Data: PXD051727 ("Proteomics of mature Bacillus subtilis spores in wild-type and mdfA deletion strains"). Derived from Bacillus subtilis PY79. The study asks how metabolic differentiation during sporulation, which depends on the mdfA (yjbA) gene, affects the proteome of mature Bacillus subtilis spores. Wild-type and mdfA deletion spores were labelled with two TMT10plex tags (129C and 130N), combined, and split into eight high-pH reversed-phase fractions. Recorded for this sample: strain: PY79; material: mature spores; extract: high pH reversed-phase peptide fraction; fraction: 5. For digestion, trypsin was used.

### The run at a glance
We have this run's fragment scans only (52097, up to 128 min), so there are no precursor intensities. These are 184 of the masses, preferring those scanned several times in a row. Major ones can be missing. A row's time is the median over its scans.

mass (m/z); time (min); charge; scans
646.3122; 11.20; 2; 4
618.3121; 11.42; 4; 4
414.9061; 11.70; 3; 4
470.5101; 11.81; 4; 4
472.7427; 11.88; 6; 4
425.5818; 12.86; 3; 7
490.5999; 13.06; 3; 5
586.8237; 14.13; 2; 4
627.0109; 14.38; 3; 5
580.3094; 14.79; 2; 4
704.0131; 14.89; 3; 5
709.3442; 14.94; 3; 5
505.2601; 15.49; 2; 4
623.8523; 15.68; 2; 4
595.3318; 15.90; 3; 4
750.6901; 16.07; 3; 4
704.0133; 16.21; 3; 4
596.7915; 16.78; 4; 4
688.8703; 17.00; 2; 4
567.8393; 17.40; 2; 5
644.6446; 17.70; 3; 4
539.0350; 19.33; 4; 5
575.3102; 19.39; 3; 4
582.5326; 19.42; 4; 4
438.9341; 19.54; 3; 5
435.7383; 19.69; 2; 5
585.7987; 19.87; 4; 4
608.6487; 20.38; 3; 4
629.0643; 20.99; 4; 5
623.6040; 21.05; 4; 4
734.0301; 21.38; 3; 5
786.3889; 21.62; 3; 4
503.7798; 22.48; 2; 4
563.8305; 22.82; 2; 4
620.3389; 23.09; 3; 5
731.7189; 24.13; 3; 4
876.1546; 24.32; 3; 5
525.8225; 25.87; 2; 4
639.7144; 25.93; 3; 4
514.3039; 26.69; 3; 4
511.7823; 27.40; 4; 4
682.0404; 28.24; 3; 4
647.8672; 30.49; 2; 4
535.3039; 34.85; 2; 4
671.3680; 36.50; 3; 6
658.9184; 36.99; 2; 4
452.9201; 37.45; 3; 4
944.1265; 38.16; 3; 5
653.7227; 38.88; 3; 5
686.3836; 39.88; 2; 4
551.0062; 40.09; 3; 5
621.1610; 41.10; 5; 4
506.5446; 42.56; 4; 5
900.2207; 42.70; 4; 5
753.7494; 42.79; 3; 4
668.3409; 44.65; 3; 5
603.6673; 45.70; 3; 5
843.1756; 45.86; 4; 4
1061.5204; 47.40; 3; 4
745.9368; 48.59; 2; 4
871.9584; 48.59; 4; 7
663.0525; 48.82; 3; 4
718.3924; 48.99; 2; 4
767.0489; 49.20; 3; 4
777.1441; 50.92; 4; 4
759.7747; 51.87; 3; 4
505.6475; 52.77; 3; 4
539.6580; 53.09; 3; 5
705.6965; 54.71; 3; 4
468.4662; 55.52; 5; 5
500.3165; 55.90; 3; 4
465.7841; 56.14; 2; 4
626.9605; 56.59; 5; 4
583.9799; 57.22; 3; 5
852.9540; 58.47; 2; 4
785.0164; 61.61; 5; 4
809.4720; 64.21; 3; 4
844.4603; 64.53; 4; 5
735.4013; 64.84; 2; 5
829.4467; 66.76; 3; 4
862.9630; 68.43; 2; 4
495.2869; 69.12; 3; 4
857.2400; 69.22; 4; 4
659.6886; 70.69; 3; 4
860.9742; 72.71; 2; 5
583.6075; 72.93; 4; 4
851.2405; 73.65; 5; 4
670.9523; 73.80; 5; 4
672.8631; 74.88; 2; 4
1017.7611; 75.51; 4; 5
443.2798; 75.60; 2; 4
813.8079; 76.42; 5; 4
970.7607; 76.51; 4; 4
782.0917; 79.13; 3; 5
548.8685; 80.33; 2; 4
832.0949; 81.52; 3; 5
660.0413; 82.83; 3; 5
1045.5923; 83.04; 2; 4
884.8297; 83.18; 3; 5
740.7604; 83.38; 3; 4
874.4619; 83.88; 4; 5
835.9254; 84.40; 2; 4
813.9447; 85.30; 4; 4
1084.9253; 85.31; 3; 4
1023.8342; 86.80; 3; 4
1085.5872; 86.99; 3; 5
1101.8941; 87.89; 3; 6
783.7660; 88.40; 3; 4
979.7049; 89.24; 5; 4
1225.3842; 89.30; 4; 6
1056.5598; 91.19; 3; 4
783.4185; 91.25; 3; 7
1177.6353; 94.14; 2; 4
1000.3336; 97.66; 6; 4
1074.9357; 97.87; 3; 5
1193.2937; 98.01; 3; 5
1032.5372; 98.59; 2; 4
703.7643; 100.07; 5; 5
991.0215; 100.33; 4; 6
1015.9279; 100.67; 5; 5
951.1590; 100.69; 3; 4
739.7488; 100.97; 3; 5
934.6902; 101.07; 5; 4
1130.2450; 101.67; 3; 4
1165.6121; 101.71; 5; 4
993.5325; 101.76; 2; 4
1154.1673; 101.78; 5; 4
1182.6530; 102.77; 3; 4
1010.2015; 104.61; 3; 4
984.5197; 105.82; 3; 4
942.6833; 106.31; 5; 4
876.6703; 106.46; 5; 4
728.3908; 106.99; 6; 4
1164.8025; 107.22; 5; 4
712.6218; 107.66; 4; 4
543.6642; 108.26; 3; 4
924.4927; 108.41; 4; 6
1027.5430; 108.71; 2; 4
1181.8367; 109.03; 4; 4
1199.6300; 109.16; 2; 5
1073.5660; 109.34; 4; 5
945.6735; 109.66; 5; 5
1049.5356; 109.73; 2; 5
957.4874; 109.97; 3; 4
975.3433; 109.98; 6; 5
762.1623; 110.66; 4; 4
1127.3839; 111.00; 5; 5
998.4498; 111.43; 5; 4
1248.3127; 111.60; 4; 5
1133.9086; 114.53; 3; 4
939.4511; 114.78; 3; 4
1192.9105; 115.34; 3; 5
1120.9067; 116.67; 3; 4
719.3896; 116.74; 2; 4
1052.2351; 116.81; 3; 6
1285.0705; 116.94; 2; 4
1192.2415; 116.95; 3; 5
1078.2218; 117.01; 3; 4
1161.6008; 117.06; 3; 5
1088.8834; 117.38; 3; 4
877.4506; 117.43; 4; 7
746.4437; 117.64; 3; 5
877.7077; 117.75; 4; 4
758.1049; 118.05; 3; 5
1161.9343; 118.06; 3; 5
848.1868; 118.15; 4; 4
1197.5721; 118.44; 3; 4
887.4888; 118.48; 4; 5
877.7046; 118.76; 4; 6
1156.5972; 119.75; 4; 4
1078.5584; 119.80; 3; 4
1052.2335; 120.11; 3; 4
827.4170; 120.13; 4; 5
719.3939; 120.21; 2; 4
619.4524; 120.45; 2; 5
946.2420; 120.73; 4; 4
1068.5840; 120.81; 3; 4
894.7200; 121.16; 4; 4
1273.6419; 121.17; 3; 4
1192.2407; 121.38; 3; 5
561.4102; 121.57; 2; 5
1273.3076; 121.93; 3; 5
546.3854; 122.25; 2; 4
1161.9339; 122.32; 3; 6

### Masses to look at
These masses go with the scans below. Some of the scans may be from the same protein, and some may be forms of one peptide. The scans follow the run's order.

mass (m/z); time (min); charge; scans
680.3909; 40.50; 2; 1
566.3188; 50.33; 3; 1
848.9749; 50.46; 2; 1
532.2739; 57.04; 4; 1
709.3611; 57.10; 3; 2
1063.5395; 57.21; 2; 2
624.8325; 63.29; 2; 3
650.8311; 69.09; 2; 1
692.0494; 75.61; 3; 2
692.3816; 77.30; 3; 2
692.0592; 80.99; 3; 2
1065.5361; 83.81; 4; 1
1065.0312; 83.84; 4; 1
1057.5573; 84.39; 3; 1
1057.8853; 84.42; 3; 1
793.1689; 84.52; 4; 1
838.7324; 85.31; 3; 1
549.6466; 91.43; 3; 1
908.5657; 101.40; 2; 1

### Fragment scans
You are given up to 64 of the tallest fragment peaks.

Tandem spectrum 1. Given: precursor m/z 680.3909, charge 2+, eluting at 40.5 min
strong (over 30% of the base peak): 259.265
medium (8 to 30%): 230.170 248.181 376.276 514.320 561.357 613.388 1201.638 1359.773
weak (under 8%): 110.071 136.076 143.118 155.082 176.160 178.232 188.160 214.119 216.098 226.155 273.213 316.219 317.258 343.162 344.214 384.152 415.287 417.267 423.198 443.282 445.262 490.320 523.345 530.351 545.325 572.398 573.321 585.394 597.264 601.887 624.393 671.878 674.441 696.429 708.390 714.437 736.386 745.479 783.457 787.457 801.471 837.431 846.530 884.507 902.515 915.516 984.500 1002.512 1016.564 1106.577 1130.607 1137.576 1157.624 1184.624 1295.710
Assignments: {"136.076": "imm. Y", "230.170": "cleaved tag", "316.219": "a1", "344.214": "b1", "376.276": "y1", "417.267": "a2", "445.262": "b2", "523.345": "y2", "545.325": "a3", "573.321": "b3", "624.393": "y3", "671.878": "precursor-NH3²⁺", "708.390": "a4", "736.386": "b4", "787.457": "y4", "837.431": "b5", "915.516": "y5", "984.500": "b6", "1016.564": "y6", "1359.773": "precursor"}
Interpretation: (+229.16)-NTQYTFK(+229.16)
Chance of being right: 0.99
Alternative assignments: none in contention

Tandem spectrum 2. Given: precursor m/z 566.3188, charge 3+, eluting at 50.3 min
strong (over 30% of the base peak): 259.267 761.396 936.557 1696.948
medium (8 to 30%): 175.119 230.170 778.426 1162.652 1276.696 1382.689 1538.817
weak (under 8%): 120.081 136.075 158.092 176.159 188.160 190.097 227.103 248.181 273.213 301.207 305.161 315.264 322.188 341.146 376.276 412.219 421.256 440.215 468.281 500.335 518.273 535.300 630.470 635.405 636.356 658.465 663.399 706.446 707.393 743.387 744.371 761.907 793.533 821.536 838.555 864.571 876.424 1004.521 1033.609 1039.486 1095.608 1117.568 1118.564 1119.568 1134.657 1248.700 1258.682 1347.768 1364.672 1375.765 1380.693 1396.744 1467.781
Assignments: {"120.081": "imm. F", "136.075": "imm. Y", "158.092": "y1-NH3", "175.119": "y1", "227.103": "internal PE", "230.170": "cleaved tag", "273.213": "a1", "301.207": "b1", "305.161": "y2-NH3", "322.188": "y2", "341.146": "internal PEN", "421.256": "y3", "440.215": "internal PENV", "518.273": "y4-NH3", "535.300": "y4", "630.470": "a2", "636.356": "internal K(+229.16)YD", "658.465": "b2", "743.387": "y6-H2O", "744.371": "y6-NH3", "761.396": "y6", "793.533": "a3", "821.536": "b3", "876.424": "y7", "936.557": "b4", "1033.609": "b5", "1039.486": "y8", "1134.657": "a6", "1162.652": "b6", "1248.700": "a7", "1258.682": "b7-H2O", "1276.696": "b7", "1347.768": "a8", "1375.765": "b8", "1396.744": "y9", "1696.948": "precursor"}
Interpretation: (+229.16)-AK(+229.16)YDPENVFR
Chance of being right: 0.99
Alternative assignments: none in contention

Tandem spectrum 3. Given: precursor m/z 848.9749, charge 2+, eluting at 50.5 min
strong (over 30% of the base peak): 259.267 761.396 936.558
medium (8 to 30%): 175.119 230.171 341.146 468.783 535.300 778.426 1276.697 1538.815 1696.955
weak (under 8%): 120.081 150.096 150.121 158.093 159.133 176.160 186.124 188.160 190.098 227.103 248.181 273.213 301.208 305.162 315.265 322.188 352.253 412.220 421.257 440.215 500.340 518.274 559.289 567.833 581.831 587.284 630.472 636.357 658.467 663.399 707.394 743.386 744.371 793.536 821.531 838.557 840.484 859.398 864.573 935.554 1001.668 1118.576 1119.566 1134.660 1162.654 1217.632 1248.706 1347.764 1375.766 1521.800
The same neutral mass as scan 2, in a different charge state and at about the same time. The peaks in common include that scan's b6, b7, b8, y1, y2, y3, y4 and y6.
Assignments: {"120.081": "imm. F", "158.093": "y1-NH3", "175.119": "y1", "227.103": "internal PE", "230.171": "cleaved tag", "273.213": "a1", "301.208": "b1", "305.162": "y2-NH3", "322.188": "y2", "341.146": "internal PEN", "421.257": "y3", "440.215": "internal PENV", "518.274": "y4-NH3", "535.300": "y4", "581.831": "b6²⁺", "587.284": "internal PENVF", "630.472": "a2", "636.357": "internal K(+229.16)YD", "658.467": "b2", "743.386": "y6-H2O", "744.371": "y6-NH3", "761.396": "y6", "793.536": "a3", "821.531": "b3", "859.398": "y7-NH3", "936.558": "b4", "1134.660": "a6", "1162.654": "b6", "1248.706": "a7", "1276.697": "b7", "1347.764": "a8", "1375.766": "b8", "1696.955": "precursor"}
Interpretation: (+229.16)-AK(+229.16)YDPENVFR
Chance of being right: 0.99
Alternative assignments: none in contention

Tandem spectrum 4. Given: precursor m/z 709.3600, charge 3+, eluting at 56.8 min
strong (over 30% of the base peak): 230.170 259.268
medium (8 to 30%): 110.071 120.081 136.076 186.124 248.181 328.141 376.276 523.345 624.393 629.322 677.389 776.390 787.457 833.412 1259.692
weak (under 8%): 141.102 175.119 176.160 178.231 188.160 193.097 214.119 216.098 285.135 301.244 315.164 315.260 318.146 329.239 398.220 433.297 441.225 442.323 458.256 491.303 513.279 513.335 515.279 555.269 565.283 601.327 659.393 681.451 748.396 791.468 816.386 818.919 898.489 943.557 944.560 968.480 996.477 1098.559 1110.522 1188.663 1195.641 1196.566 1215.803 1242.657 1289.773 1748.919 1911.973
Relative to scan 1, this peptide measures about 766.29 Da heavier. Recurring here: scan 1's y1, y2, y3 and y4. Moved by the same mass: scan 1's b1 to 1110.522 (b10 here).
Assignments: {"120.081": "imm. F", "136.076": "imm. Y", "230.170": "cleaved tag", "376.276": "y1", "458.256": "b4", "515.279": "b5", "523.345": "y2", "601.327": "a6", "624.393": "y3", "629.322": "b6", "748.396": "a7", "776.390": "b7", "787.457": "y4", "816.386": "b8-NH3", "833.412": "b8", "898.489": "y5-NH3", "968.480": "a9", "996.477": "b9", "1110.522": "b10"}
Interpretation: (+229.16)-GGGGGNFGYNTQYTFK(+229.16)
Chance of being right: 0.99
Alternative assignments: none in contention

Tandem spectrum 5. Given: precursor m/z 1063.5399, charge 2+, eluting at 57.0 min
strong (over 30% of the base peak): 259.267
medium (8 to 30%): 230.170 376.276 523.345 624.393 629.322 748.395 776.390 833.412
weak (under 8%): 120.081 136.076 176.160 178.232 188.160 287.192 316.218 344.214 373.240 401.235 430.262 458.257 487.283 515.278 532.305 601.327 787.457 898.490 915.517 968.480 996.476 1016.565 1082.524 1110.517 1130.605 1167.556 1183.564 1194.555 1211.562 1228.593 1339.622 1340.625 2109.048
Same neutral mass as scan 4, at another charge and at about the same time. Shared peaks include that scan's b7, b8, b9, b10, y1, y2, y3 and y4.
Assignments: {"120.081": "imm. F", "136.076": "imm. Y", "230.170": "cleaved tag", "287.192": "b1", "316.218": "a2", "344.214": "b2", "373.240": "a3", "376.276": "y1", "401.235": "b3", "430.262": "a4", "458.257": "b4", "487.283": "a5", "515.278": "b5", "523.345": "y2", "601.327": "a6", "624.393": "y3", "629.322": "b6", "748.395": "a7", "776.390": "b7", "787.457": "y4", "833.412": "b8", "898.490": "y5-NH3", "915.517": "y5", "968.480": "a9", "996.476": "b9", "1016.565": "y6", "1082.524": "a10", "1110.517": "b10", "1130.605": "y7", "1183.564": "a11", "1211.562": "b11", "1339.622": "b12", "1340.625": "b12 iso1"}
Interpretation: (+229.16)-GGGGGNFGYNTQYTFK(+229.16)
Chance of being right: 0.99
Alternative assignments: none in contention

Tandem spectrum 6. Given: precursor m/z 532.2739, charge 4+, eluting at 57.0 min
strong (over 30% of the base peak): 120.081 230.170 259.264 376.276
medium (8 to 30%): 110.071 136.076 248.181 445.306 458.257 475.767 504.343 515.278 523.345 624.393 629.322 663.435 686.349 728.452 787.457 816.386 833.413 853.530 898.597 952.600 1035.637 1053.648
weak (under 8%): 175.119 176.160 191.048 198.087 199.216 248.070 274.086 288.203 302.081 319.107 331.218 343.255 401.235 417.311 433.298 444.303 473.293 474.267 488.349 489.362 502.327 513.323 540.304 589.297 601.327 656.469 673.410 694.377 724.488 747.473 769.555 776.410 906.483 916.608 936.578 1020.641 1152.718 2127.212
Same neutral mass as scan 5, in a different charge state and at about the same time. The peaks in common include scan 5's b4, b5, b6, b8, y1, y2, y3 and y4.
Assignments: {"120.081": "imm. F", "136.076": "imm. Y", "230.170": "cleaved tag", "376.276": "y1", "401.235": "b3", "458.257": "b4", "515.278": "b5", "523.345": "y2", "601.327": "a6", "624.393": "y3", "629.322": "b6", "787.457": "y4", "816.386": "b8-NH3", "833.413": "b8"}
Interpretation: (+229.16)-GGGGGNFGYNTQYTFK(+229.16)
Chance of being right: 0.99
Alternative assignments: none in contention

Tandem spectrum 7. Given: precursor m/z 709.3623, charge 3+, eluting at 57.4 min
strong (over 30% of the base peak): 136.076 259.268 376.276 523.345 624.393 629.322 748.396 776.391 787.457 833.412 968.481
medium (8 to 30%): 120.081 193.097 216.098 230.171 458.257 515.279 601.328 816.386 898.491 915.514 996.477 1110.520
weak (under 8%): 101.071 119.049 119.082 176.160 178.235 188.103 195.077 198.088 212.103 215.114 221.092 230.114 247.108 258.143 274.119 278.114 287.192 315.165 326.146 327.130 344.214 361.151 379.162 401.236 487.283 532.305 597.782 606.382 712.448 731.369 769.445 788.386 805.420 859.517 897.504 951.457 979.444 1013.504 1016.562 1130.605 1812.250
The same neutral mass as scan 5, in a different charge state and at about the same time. Shared peaks include that scan's b10, y1, y2, y3, y4, y5, y6 and y7.
Assignments: {"101.071": "imm. Q", "120.081": "imm. F", "136.076": "imm. Y", "188.103": "internal NT-CO", "193.097": "internal GY-CO", "198.088": "internal NT-H2O", "212.103": "internal TQ-H2O", "216.098": "internal NT", "221.092": "internal GY", "230.114": "internal TQ", "230.171": "cleaved tag", "278.114": "internal YN", "287.192": "b1", "344.214": "b2", "361.151": "internal YNT-H2O", "376.276": "y1", "379.162": "internal YNT", "401.236": "b3", "458.257": "b4", "487.283": "a5", "515.279": "b5", "523.345": "y2", "601.328": "a6", "606.382": "y3-H2O", "624.393": "y3", "629.322": "b6", "748.396": "a7", "769.445": "y4-H2O", "776.391": "b7", "787.457": "y4", "805.420": "a8", "816.386": "b8-NH3", "833.412": "b8", "897.504": "y5-H2O", "898.491": "y5-NH3", "915.514": "y5", "968.481": "a9", "979.444": "b9-NH3", "996.477": "b9", "1016.562": "y6", "1110.520": "b10", "1130.605": "y7"}
Interpretation: (+229.16)-GGGGGNFGYNTQYTFK(+229.16)
Chance of being right: 0.99
Alternative assignments: none in contention

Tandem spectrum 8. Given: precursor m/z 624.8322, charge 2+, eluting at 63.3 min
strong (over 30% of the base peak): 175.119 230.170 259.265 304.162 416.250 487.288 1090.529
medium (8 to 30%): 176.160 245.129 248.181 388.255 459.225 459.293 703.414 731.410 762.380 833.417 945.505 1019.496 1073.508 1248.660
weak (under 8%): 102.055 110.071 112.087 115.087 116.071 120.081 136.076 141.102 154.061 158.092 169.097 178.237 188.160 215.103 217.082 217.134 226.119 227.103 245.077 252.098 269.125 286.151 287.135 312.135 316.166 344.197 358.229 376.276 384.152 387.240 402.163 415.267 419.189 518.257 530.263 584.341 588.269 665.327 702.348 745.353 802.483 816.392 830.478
Assignments: {"102.055": "imm. E", "112.087": "imm. R-NH3", "120.081": "imm. F", "141.102": "internal AP-CO", "158.092": "y1-NH3", "169.097": "internal AP", "175.119": "y1", "215.103": "internal VD", "217.082": "internal DE-CO", "217.134": "internal PF-CO", "230.170": "cleaved tag", "245.077": "internal DE", "245.129": "internal PF", "286.151": "y2-H2O", "287.135": "y2-NH3", "304.162": "y2", "316.166": "internal APF", "344.197": "internal PFV", "388.255": "a1", "402.163": "y3-NH3", "416.250": "b1", "419.189": "y3", "459.225": "internal PFVD", "459.293": "a2", "487.288": "b2", "518.257": "y4", "584.341": "b3", "588.269": "internal PFVDE", "665.327": "y5", "703.414": "a4", "731.410": "b4", "745.353": "y6-NH3", "762.380": "y6", "802.483": "a5", "816.392": "y7-NH3", "830.478": "b5", "833.417": "y7", "945.505": "b6", "1248.660": "precursor"}
Interpretation: (+229.16)-WAPFVDER
Chance of being right: 0.99
Alternative assignments: none in contention

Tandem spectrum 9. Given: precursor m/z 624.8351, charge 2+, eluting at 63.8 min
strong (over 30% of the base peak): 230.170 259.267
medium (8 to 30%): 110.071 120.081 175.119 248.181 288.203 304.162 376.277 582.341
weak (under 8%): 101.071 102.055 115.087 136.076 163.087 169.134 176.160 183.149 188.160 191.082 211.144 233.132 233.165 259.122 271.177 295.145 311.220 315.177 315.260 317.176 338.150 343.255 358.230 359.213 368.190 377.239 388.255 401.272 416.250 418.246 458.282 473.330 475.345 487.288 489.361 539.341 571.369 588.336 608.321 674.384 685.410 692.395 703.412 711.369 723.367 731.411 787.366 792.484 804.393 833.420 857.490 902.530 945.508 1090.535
The same precursor as scan 8. Shared peaks include that scan's b1, b2, b4, b6, y1, y2 and y7.
Assignments: {"102.055": "imm. E", "120.081": "imm. F", "175.119": "y1", "230.170": "cleaved tag", "304.162": "y2", "388.255": "a1", "416.250": "b1", "487.288": "b2", "703.412": "a4", "731.411": "b4", "833.420": "y7", "945.508": "b6"}
Interpretation: (+229.16)-WAPFVDER
Chance of being right: 0.90
Alternative assignments: none in contention

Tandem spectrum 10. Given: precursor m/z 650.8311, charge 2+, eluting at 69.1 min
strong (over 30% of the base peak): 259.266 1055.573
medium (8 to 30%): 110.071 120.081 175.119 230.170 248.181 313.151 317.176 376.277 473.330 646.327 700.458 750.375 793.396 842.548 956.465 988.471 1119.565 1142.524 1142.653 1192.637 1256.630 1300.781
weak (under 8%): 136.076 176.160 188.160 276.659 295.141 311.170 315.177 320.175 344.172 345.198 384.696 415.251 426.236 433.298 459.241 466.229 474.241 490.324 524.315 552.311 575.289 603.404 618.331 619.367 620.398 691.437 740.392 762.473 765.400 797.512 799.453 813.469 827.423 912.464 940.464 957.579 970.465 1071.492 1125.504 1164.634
Assignments: {"120.081": "imm. F", "175.119": "y1", "230.170": "cleaved tag", "344.172": "y2-NH3", "345.198": "b1", "474.241": "b2", "575.289": "b3", "618.331": "a4", "646.327": "b4", "765.400": "a5", "793.396": "b5", "827.423": "y6", "912.464": "a6", "940.464": "b6", "956.465": "y7"}
Interpretation: (+229.16)-DETAFFWR
Chance of being right: 0.99
Alternative assignments: none in contention

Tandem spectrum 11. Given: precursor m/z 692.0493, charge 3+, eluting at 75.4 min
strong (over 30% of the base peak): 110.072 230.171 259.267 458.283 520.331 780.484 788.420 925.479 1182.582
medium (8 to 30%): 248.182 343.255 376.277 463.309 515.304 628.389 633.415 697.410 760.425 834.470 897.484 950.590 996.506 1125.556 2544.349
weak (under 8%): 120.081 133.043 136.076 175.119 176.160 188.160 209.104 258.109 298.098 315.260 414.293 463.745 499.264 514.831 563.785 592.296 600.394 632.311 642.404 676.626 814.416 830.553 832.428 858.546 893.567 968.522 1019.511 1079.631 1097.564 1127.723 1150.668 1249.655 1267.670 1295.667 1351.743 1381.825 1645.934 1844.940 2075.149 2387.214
Assignments: {"110.072": "imm. H", "120.081": "imm. F", "133.043": "imm. C(cam)", "230.171": "cleaved tag", "258.109": "internal AEG", "315.260": "a1", "343.255": "b1", "376.277": "y1", "463.309": "y2", "520.331": "y3", "633.415": "y4", "780.484": "y5", "893.567": "y6", "950.590": "y7", "1079.631": "y8", "1150.668": "y9"}
Interpretation: (+229.16)-INGLC(+57.02)HAEGIFLGSK(+229.16)
Chance of being right: 0.90
Alternative assignments: none in contention

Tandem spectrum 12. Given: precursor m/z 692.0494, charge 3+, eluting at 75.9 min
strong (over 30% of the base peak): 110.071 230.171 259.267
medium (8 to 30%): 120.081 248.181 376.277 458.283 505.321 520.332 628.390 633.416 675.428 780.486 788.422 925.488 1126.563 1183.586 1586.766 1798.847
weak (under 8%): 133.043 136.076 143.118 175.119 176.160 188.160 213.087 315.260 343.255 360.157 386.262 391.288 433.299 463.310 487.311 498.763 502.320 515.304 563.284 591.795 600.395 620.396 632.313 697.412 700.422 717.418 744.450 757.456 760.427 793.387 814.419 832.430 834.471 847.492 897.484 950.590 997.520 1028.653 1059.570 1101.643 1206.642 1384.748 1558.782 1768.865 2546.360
The same precursor as scan 11. Shared peaks include scan 11's b1, y1, y2, y3, y4, y5 and y7.
Assignments: {"110.071": "imm. H", "120.081": "imm. F", "133.043": "imm. C(cam)", "230.171": "cleaved tag", "315.260": "a1", "343.255": "b1", "376.277": "y1", "463.310": "y2", "502.320": "y3-H2O", "520.332": "y3", "633.416": "y4", "780.486": "y5", "950.590": "y7"}
Interpretation: (+229.16)-INGLC(+57.02)HAEGIFLGSK(+229.16)
Chance of being right: 0.85
Alternative assignments: none in contention

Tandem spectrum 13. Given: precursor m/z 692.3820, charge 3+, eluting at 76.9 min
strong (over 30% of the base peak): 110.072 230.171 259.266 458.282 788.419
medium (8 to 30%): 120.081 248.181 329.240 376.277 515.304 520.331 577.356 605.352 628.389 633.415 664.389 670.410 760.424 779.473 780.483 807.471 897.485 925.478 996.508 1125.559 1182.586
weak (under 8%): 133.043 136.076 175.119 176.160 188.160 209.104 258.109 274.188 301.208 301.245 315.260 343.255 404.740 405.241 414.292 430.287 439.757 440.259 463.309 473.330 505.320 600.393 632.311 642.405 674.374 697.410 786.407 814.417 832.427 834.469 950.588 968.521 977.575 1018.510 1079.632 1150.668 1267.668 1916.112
Against scan 12, the neutral mass is about 1.00 Da heavier. Recurring here: that scan's b1, y1, y2, y3, y4, y5 and y7.
Assignments: {"110.072": "imm. H", "120.081": "imm. F", "133.043": "imm. C(cam)", "209.104": "internal HA", "230.171": "cleaved tag", "258.109": "internal AEG", "315.260": "a1", "343.255": "b1", "376.277": "y1", "430.287": "a2", "458.282": "b2", "463.309": "y2", "515.304": "b3", "520.331": "y3", "600.393": "a4", "628.389": "b4", "633.415": "y4", "760.424": "a5", "780.483": "y5", "788.419": "b5", "897.485": "a6", "925.478": "b6", "950.588": "y7", "968.521": "a7", "996.508": "b7", "1079.632": "y8", "1125.559": "b8", "1150.668": "y9", "1182.586": "b9"}
Interpretation: (+229.16)-IN(+0.98)GLC(+57.02)HAEGIFLGSK(+229.16)
Chance of being right: 0.99
Alternative assignments: none in contention

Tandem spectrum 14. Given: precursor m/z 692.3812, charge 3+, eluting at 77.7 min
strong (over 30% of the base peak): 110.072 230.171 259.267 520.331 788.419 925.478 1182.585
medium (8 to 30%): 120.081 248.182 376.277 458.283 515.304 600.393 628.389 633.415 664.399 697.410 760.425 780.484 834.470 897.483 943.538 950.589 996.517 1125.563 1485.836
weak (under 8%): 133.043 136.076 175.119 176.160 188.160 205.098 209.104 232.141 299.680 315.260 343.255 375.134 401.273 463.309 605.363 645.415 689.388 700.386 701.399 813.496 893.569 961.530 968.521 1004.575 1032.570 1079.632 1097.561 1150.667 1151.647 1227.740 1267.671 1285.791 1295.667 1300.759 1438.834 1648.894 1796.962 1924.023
Same precursor as scan 13. Recurring here: that scan's y1, y2, y3, y4, y5, y7, y8 and y9.
Assignments: {"110.072": "imm. H", "120.081": "imm. F", "133.043": "imm. C(cam)", "209.104": "internal HA", "230.171": "cleaved tag", "315.260": "a1", "343.255": "b1", "376.277": "y1", "458.283": "b2", "463.309": "y2", "515.304": "b3", "520.331": "y3", "600.393": "a4", "628.389": "b4", "633.415": "y4", "760.425": "a5", "780.484": "y5", "788.419": "b5", "893.569": "y6", "897.483": "a6", "925.478": "b6", "950.589": "y7", "968.521": "a7", "996.517": "b7", "1079.632": "y8", "1097.561": "a8", "1125.563": "b8", "1150.667": "y9", "1182.585": "b9", "1267.671": "a10", "1295.667": "b10"}
Interpretation: (+229.16)-IN(+0.98)GLC(+57.02)HAEGIFLGSK(+229.16)
Chance of being right: 0.99
Alternative assignments: none in contention

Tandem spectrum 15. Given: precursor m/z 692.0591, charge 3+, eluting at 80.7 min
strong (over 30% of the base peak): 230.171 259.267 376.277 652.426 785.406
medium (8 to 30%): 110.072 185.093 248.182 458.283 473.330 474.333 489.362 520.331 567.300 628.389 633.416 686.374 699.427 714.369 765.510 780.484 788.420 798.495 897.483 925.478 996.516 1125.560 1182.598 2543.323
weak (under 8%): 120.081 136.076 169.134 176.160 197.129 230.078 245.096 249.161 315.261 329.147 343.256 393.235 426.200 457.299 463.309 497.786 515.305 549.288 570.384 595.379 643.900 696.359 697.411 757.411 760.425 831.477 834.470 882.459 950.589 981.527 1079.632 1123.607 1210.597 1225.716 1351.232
The same precursor as scan 12, but 5 min later. Recurring here: that scan's b1, y1, y2, y3, y4, y5 and y7.
Assignments: {"110.072": "imm. H", "120.081": "imm. F", "230.171": "cleaved tag", "315.261": "a1", "343.256": "b1", "376.277": "y1", "457.299": "b2", "463.309": "y2", "520.331": "y3", "633.416": "y4", "780.484": "y5", "950.589": "y7", "1079.632": "y8"}
Interpretation: (+229.16)-INGLC(+57.02)HAEGIFLGSK(+229.16)
Chance of being right: 0.90
Alternative assignments: none in contention
Looks chimeric with: (+229.16)-YSSFAPVNNVIYIK(+229.16)/3 at m/z 691.73, with y2 489.362, b3 567.300, y3 652.426, b4 714.369, y4 765.510, b5 785.406, b6 882.459, b7 981.527

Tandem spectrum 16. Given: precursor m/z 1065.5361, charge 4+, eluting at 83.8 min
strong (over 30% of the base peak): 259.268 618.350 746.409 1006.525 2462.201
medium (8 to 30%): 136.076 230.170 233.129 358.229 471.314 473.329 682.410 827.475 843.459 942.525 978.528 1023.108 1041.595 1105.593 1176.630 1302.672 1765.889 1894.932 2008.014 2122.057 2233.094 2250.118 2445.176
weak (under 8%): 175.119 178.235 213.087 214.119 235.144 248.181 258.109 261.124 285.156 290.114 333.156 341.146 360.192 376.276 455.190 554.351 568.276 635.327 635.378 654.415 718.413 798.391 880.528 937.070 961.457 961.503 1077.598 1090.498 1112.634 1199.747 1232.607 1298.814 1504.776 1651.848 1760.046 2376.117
Assignments: {"136.076": "imm. Y", "175.119": "y1", "213.087": "internal PD", "214.119": "internal VN", "230.170": "cleaved tag", "233.129": "internal PY-CO", "261.124": "internal PY", "333.156": "internal ANF", "341.146": "internal PDQ", "358.229": "b1", "360.192": "internal PYV", "455.190": "internal PDQN", "471.314": "b2", "554.351": "b3-CH4SO", "568.276": "internal PDQNI", "618.350": "b3", "635.327": "y6", "682.410": "b4-CH4SO", "718.413": "a4", "746.409": "b4", "798.391": "y7", "843.459": "b5", "942.525": "b6-CH4SO", "961.457": "y8", "978.528": "a6", "1006.525": "b6", "1041.595": "b7-CH4SO", "1077.598": "a7", "1090.498": "y9", "1105.593": "b7", "1112.634": "b8-CH4SO", "1176.630": "b8", "1302.672": "b10-H2O", "1504.776": "y11", "1651.848": "y12", "1765.889": "y13", "1894.932": "y14", "2008.014": "b16", "2122.057": "y16", "2233.094": "b18-NH3", "2250.118": "b18", "2445.176": "y19-NH3", "2462.201": "y19"}
Interpretation: (+229.16)-QLM(+15.99)QPYVAGSYVNVPDQNIENFGK(+229.16)EYYGANFAR picked at isotope +2
Chance of being right: 0.98
Alternative assignments: none in contention

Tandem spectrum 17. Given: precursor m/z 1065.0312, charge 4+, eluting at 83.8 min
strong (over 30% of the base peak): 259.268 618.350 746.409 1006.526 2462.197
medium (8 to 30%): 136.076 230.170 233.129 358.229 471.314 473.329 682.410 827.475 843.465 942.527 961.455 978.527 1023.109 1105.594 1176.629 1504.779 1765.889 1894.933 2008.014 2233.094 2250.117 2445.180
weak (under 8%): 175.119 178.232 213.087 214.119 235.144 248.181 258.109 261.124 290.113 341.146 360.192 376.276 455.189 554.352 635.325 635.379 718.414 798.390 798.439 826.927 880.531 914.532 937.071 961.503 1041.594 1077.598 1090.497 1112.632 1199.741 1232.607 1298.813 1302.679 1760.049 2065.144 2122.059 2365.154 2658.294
Assignments: {"136.076": "imm. Y", "175.119": "y1", "213.087": "internal PD", "214.119": "internal VN", "230.170": "cleaved tag", "233.129": "internal PY-CO", "261.124": "internal PY", "341.146": "internal PDQ", "358.229": "b1", "360.192": "internal PYV", "455.189": "internal PDQN", "471.314": "b2", "554.352": "b3-CH4SO", "618.350": "b3", "635.325": "y6", "682.410": "b4-CH4SO", "718.414": "a4", "746.409": "b4", "798.390": "y7", "843.465": "b5", "942.527": "b6-CH4SO", "961.455": "y8", "978.527": "a6", "1006.526": "b6", "1041.594": "b7-CH4SO", "1077.598": "a7", "1090.497": "y9", "1105.594": "b7", "1112.632": "b8-CH4SO", "1176.629": "b8", "1302.679": "b10-H2O", "1504.779": "y11", "1765.889": "y13", "1894.933": "y14", "2008.014": "b16", "2122.059": "y16", "2233.094": "b18-NH3", "2250.117": "b18", "2365.154": "y18", "2445.180": "y19-NH3", "2462.197": "y19", "2658.294": "y21-NH3"}
Interpretation: (+229.16)-QLM(+15.99)QPYVAGSYVNVPDQNIENFGK(+229.16)EYYGANFAR
Chance of being right: 0.99
Alternative assignments: none in contention

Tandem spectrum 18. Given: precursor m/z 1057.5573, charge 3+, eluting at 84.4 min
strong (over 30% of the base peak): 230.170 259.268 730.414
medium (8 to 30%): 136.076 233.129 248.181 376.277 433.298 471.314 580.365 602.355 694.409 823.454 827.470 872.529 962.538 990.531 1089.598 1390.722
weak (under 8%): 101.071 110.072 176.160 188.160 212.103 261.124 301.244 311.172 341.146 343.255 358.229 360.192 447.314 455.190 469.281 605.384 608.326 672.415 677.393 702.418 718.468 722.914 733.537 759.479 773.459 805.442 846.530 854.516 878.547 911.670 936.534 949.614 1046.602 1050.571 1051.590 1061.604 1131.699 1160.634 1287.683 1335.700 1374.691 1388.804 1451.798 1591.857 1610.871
Assignments: {"101.071": "imm. Q", "136.076": "imm. Y", "230.170": "cleaved tag", "233.129": "internal PY-CO", "261.124": "internal PY", "311.172": "internal NVP", "341.146": "internal PDQ", "358.229": "b1", "360.192": "internal PYV", "376.277": "y1", "433.298": "y2", "455.190": "internal PDQN", "471.314": "b2", "580.365": "y3", "602.355": "b3", "694.409": "y4", "702.418": "a4", "730.414": "b4", "805.442": "y5-H2O", "823.454": "y5", "827.470": "b5", "936.534": "y6", "962.538": "a6", "990.531": "b6", "1050.571": "y7", "1061.604": "a7", "1089.598": "b7", "1160.634": "b8", "1390.722": "y10"}
Interpretation: (+229.16)-QLMQPYVAGSYVNVPDQNIENFGK(+229.16) picked at isotope +1
Chance of being right: 0.95
Alternative assignments: none in contention

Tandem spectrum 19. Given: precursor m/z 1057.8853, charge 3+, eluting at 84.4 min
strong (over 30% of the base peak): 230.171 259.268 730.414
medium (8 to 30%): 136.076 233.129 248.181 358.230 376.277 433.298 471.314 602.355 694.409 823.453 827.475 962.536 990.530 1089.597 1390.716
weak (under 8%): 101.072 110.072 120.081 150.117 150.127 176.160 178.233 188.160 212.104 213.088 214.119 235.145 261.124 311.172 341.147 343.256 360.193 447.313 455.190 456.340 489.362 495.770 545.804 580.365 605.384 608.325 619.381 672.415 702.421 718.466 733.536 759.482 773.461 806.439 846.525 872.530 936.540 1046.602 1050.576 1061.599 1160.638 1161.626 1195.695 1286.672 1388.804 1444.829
Assignments: {"101.072": "imm. Q", "120.081": "imm. F", "136.076": "imm. Y", "213.088": "internal PD", "214.119": "internal VN", "230.171": "cleaved tag", "233.129": "internal PY-CO", "261.124": "internal PY", "311.172": "internal NVP", "341.147": "internal PDQ", "358.230": "b1", "360.193": "internal PYV", "376.277": "y1", "433.298": "y2", "455.190": "internal PDQN", "471.314": "b2", "580.365": "y3", "602.355": "b3", "694.409": "y4", "702.421": "a4", "730.414": "b4", "823.453": "y5", "827.475": "b5", "936.540": "y6", "962.536": "a6", "990.530": "b6", "1050.576": "y7", "1061.599": "a7", "1089.597": "b7", "1160.638": "b8", "1286.672": "b10-H2O", "1390.716": "y10"}
Interpretation: (+229.16)-QLMQPYVAGSYVNVPDQNIENFGK(+229.16) picked at isotope +2
Chance of being right: 0.90
Alternative assignments: (+229.16)-QLMQPYVAGSYVN(+0.98)VPDQNIENFGK(+229.16) picked at isotope +1 (0.10)

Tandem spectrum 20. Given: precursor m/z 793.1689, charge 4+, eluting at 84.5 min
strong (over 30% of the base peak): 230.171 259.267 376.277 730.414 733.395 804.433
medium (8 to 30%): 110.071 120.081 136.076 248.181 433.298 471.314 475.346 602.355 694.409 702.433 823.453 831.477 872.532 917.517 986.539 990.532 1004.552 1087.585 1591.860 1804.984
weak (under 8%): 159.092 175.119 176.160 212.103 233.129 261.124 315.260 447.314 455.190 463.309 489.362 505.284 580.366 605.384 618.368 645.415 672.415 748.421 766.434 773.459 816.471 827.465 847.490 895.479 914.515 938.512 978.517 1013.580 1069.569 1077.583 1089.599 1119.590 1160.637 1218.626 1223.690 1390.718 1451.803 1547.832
Assignments: {"120.081": "imm. F", "136.076": "imm. Y", "230.171": "cleaved tag", "376.277": "y1", "433.298": "y2", "455.190": "internal PDQN", "471.314": "b2", "580.366": "y3", "602.355": "b3", "694.409": "y4", "730.414": "b4", "823.453": "y5", "827.465": "b5", "990.532": "b6", "1089.599": "b7", "1160.637": "b8", "1390.718": "y10"}
Interpretation: (+229.16)-QLMQPYVAGSYVNVPDQNIENFGK(+229.16)
Chance of being right: 0.99
Alternative assignments: none in contention

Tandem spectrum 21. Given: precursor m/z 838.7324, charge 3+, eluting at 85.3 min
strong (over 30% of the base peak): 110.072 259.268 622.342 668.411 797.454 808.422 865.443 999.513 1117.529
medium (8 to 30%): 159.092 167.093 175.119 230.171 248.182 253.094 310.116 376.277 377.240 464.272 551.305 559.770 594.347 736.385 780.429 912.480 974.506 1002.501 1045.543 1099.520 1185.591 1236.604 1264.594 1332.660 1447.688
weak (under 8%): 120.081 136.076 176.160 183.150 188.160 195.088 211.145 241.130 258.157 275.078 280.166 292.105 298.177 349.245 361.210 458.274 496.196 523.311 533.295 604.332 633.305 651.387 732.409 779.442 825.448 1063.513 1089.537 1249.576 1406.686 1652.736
Assignments: {"110.072": "imm. H", "120.081": "imm. F", "159.092": "imm. W", "167.093": "internal GH-CO", "175.119": "y1", "183.150": "internal PI-CO", "195.088": "internal GH", "211.145": "internal PI", "230.171": "cleaved tag", "253.094": "internal HD", "258.157": "y2-CH4SO", "280.166": "internal PIS-H2O", "298.177": "internal PIS", "310.116": "internal GHD", "349.245": "a1", "377.240": "b1", "458.274": "y4-CH4SO", "464.272": "b2", "496.196": "internal WGHD", "523.311": "a3", "533.295": "b3-H2O", "551.305": "b3", "594.347": "a4", "604.332": "b4-H2O", "622.342": "b4", "668.411": "y6-CH4SO", "732.409": "y6", "780.429": "a5", "797.454": "y7-CH4SO", "808.422": "b5", "865.443": "b6", "912.480": "y8-CH4SO", "974.506": "a7", "999.513": "y9-CH4SO", "1002.501": "b7", "1063.513": "y9", "1089.537": "a8", "1099.520": "b8-H2O", "1117.529": "b8", "1185.591": "y10-CH4SO", "1236.604": "a9", "1264.594": "b9", "1332.660": "y11-CH4SO", "1447.688": "y12-CH4SO", "1652.736": "b12"}
Interpretation: (+229.16)-FSSAWGHDFWSDEPISIM(+15.99)R picked at isotope +1
Chance of being right: 0.98
Alternative assignments: none in contention

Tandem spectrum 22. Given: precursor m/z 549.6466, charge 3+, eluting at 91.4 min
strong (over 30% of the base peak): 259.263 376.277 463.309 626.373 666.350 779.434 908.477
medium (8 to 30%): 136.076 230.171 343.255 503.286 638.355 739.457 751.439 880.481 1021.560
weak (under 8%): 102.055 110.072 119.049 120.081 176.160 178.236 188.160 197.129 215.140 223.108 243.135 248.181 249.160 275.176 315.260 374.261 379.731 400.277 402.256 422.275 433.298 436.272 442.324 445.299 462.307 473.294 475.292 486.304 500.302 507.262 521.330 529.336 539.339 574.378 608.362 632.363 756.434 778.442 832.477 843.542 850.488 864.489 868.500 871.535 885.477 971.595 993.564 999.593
Assignments: {"102.055": "imm. E", "136.076": "imm. Y", "215.140": "internal LE-CO", "230.171": "cleaved tag", "243.135": "internal LE", "315.260": "a1", "343.255": "b1", "376.277": "y1", "400.277": "b2", "445.299": "y2-H2O", "463.309": "y2", "475.292": "a3", "503.286": "b3", "608.362": "y3-H2O", "626.373": "y3", "638.355": "a4", "666.350": "b4", "739.457": "y4", "751.439": "a5", "779.434": "b5", "850.488": "y5-H2O", "868.500": "y5", "880.481": "a6", "908.477": "b6", "993.564": "a7", "1021.560": "b7"}
Interpretation: (+229.16)-LGCYLEIYSK(+229.16)
Chance of being right: 0.99
Alternative assignments: none in contention

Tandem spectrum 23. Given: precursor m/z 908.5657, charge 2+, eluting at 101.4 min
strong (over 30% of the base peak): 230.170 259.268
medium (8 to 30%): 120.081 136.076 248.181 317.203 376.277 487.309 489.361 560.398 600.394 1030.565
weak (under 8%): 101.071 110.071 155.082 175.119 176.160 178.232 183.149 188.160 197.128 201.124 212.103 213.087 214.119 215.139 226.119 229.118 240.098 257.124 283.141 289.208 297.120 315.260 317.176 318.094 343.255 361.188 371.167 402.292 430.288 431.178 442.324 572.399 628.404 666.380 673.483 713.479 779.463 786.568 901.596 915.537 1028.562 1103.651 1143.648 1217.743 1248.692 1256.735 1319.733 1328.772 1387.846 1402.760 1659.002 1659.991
Assignments: {"230.170": "cleaved tag", "289.208": "a1", "317.203": "b1", "318.094": "internal SDN(+0.98)", "376.277": "y1", "402.292": "a2", "430.288": "b2", "431.178": "internal ISDN(+0.98)", "487.309": "b3", "489.361": "y2", "560.398": "y3", "572.399": "a4", "600.394": "b4", "673.483": "y4", "713.479": "b5", "786.568": "y5", "901.596": "y6", "915.537": "b7", "1030.565": "b8", "1103.651": "y8", "1143.648": "b9", "1256.735": "b10"}
Interpretation: (+229.16)-SIGLISDN(+0.98)LLALK(+229.16)
Chance of being right: 0.99
Alternative assignments: none in contention

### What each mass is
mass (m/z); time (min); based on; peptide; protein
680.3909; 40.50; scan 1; (+229.16)-NTQYTFK(+229.16); yvdP
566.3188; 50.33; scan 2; (+229.16)-AK(+229.16)YDPENVFR; yvdP
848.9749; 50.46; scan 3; (+229.16)-AK(+229.16)YDPENVFR; yvdP
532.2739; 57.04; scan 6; (+229.16)-GGGGGNFGYNTQYTFK(+229.16); yvdP
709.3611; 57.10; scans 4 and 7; (+229.16)-GGGGGNFGYNTQYTFK(+229.16); yvdP
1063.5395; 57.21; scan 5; (+229.16)-GGGGGNFGYNTQYTFK(+229.16); yvdP
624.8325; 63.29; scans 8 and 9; (+229.16)-WAPFVDER; yvdP
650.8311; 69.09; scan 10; (+229.16)-DETAFFWR; yvdP
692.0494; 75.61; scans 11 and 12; (+229.16)-INGLC(+57.02)HAEGIFLGSK(+229.16); yvdP
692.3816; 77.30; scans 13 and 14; (+229.16)-IN(+0.98)GLC(+57.02)HAEGIFLGSK(+229.16); yvdP
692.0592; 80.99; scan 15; (+229.16)-INGLC(+57.02)HAEGIFLGSK(+229.16); yvdP
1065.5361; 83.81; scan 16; (+229.16)-QLM(+15.99)QPYVAGSYVNVPDQNIENFGK(+229.16)EYYGANFAR picked at isotope +2; yvdP
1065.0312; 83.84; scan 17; (+229.16)-QLM(+15.99)QPYVAGSYVNVPDQNIENFGK(+229.16)EYYGANFAR; yvdP
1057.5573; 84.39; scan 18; (+229.16)-QLMQPYVAGSYVNVPDQNIENFGK(+229.16) picked at isotope +1; yvdP
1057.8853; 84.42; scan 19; (+229.16)-QLMQPYVAGSYVNVPDQNIENFGK(+229.16) picked at isotope +2; yvdP
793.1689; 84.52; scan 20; (+229.16)-QLMQPYVAGSYVNVPDQNIENFGK(+229.16); yvdP
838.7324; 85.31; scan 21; (+229.16)-FSSAWGHDFWSDEPISIM(+15.99)R picked at isotope +1; yvdP
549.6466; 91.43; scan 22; (+229.16)-LGCYLEIYSK(+229.16); yvdP
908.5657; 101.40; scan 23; (+229.16)-SIGLISDN(+0.98)LLALK(+229.16); yvdP

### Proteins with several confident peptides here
- Scans 1, 2, 3, 4, 5, 6, 7, 8, 9, 10, 11, 12, 13, 14, 15, 16, 17, 18, 19, 20, 21, 22 and 23: 11 peptides of Uncharacterized FAD-linked oxidoreductase YvdP (yvdP, O06997). These scans cover residues 145-157, 182-197, 227-259, 308-326, 354-361, 391-423 and 429-438 of its 447 residues.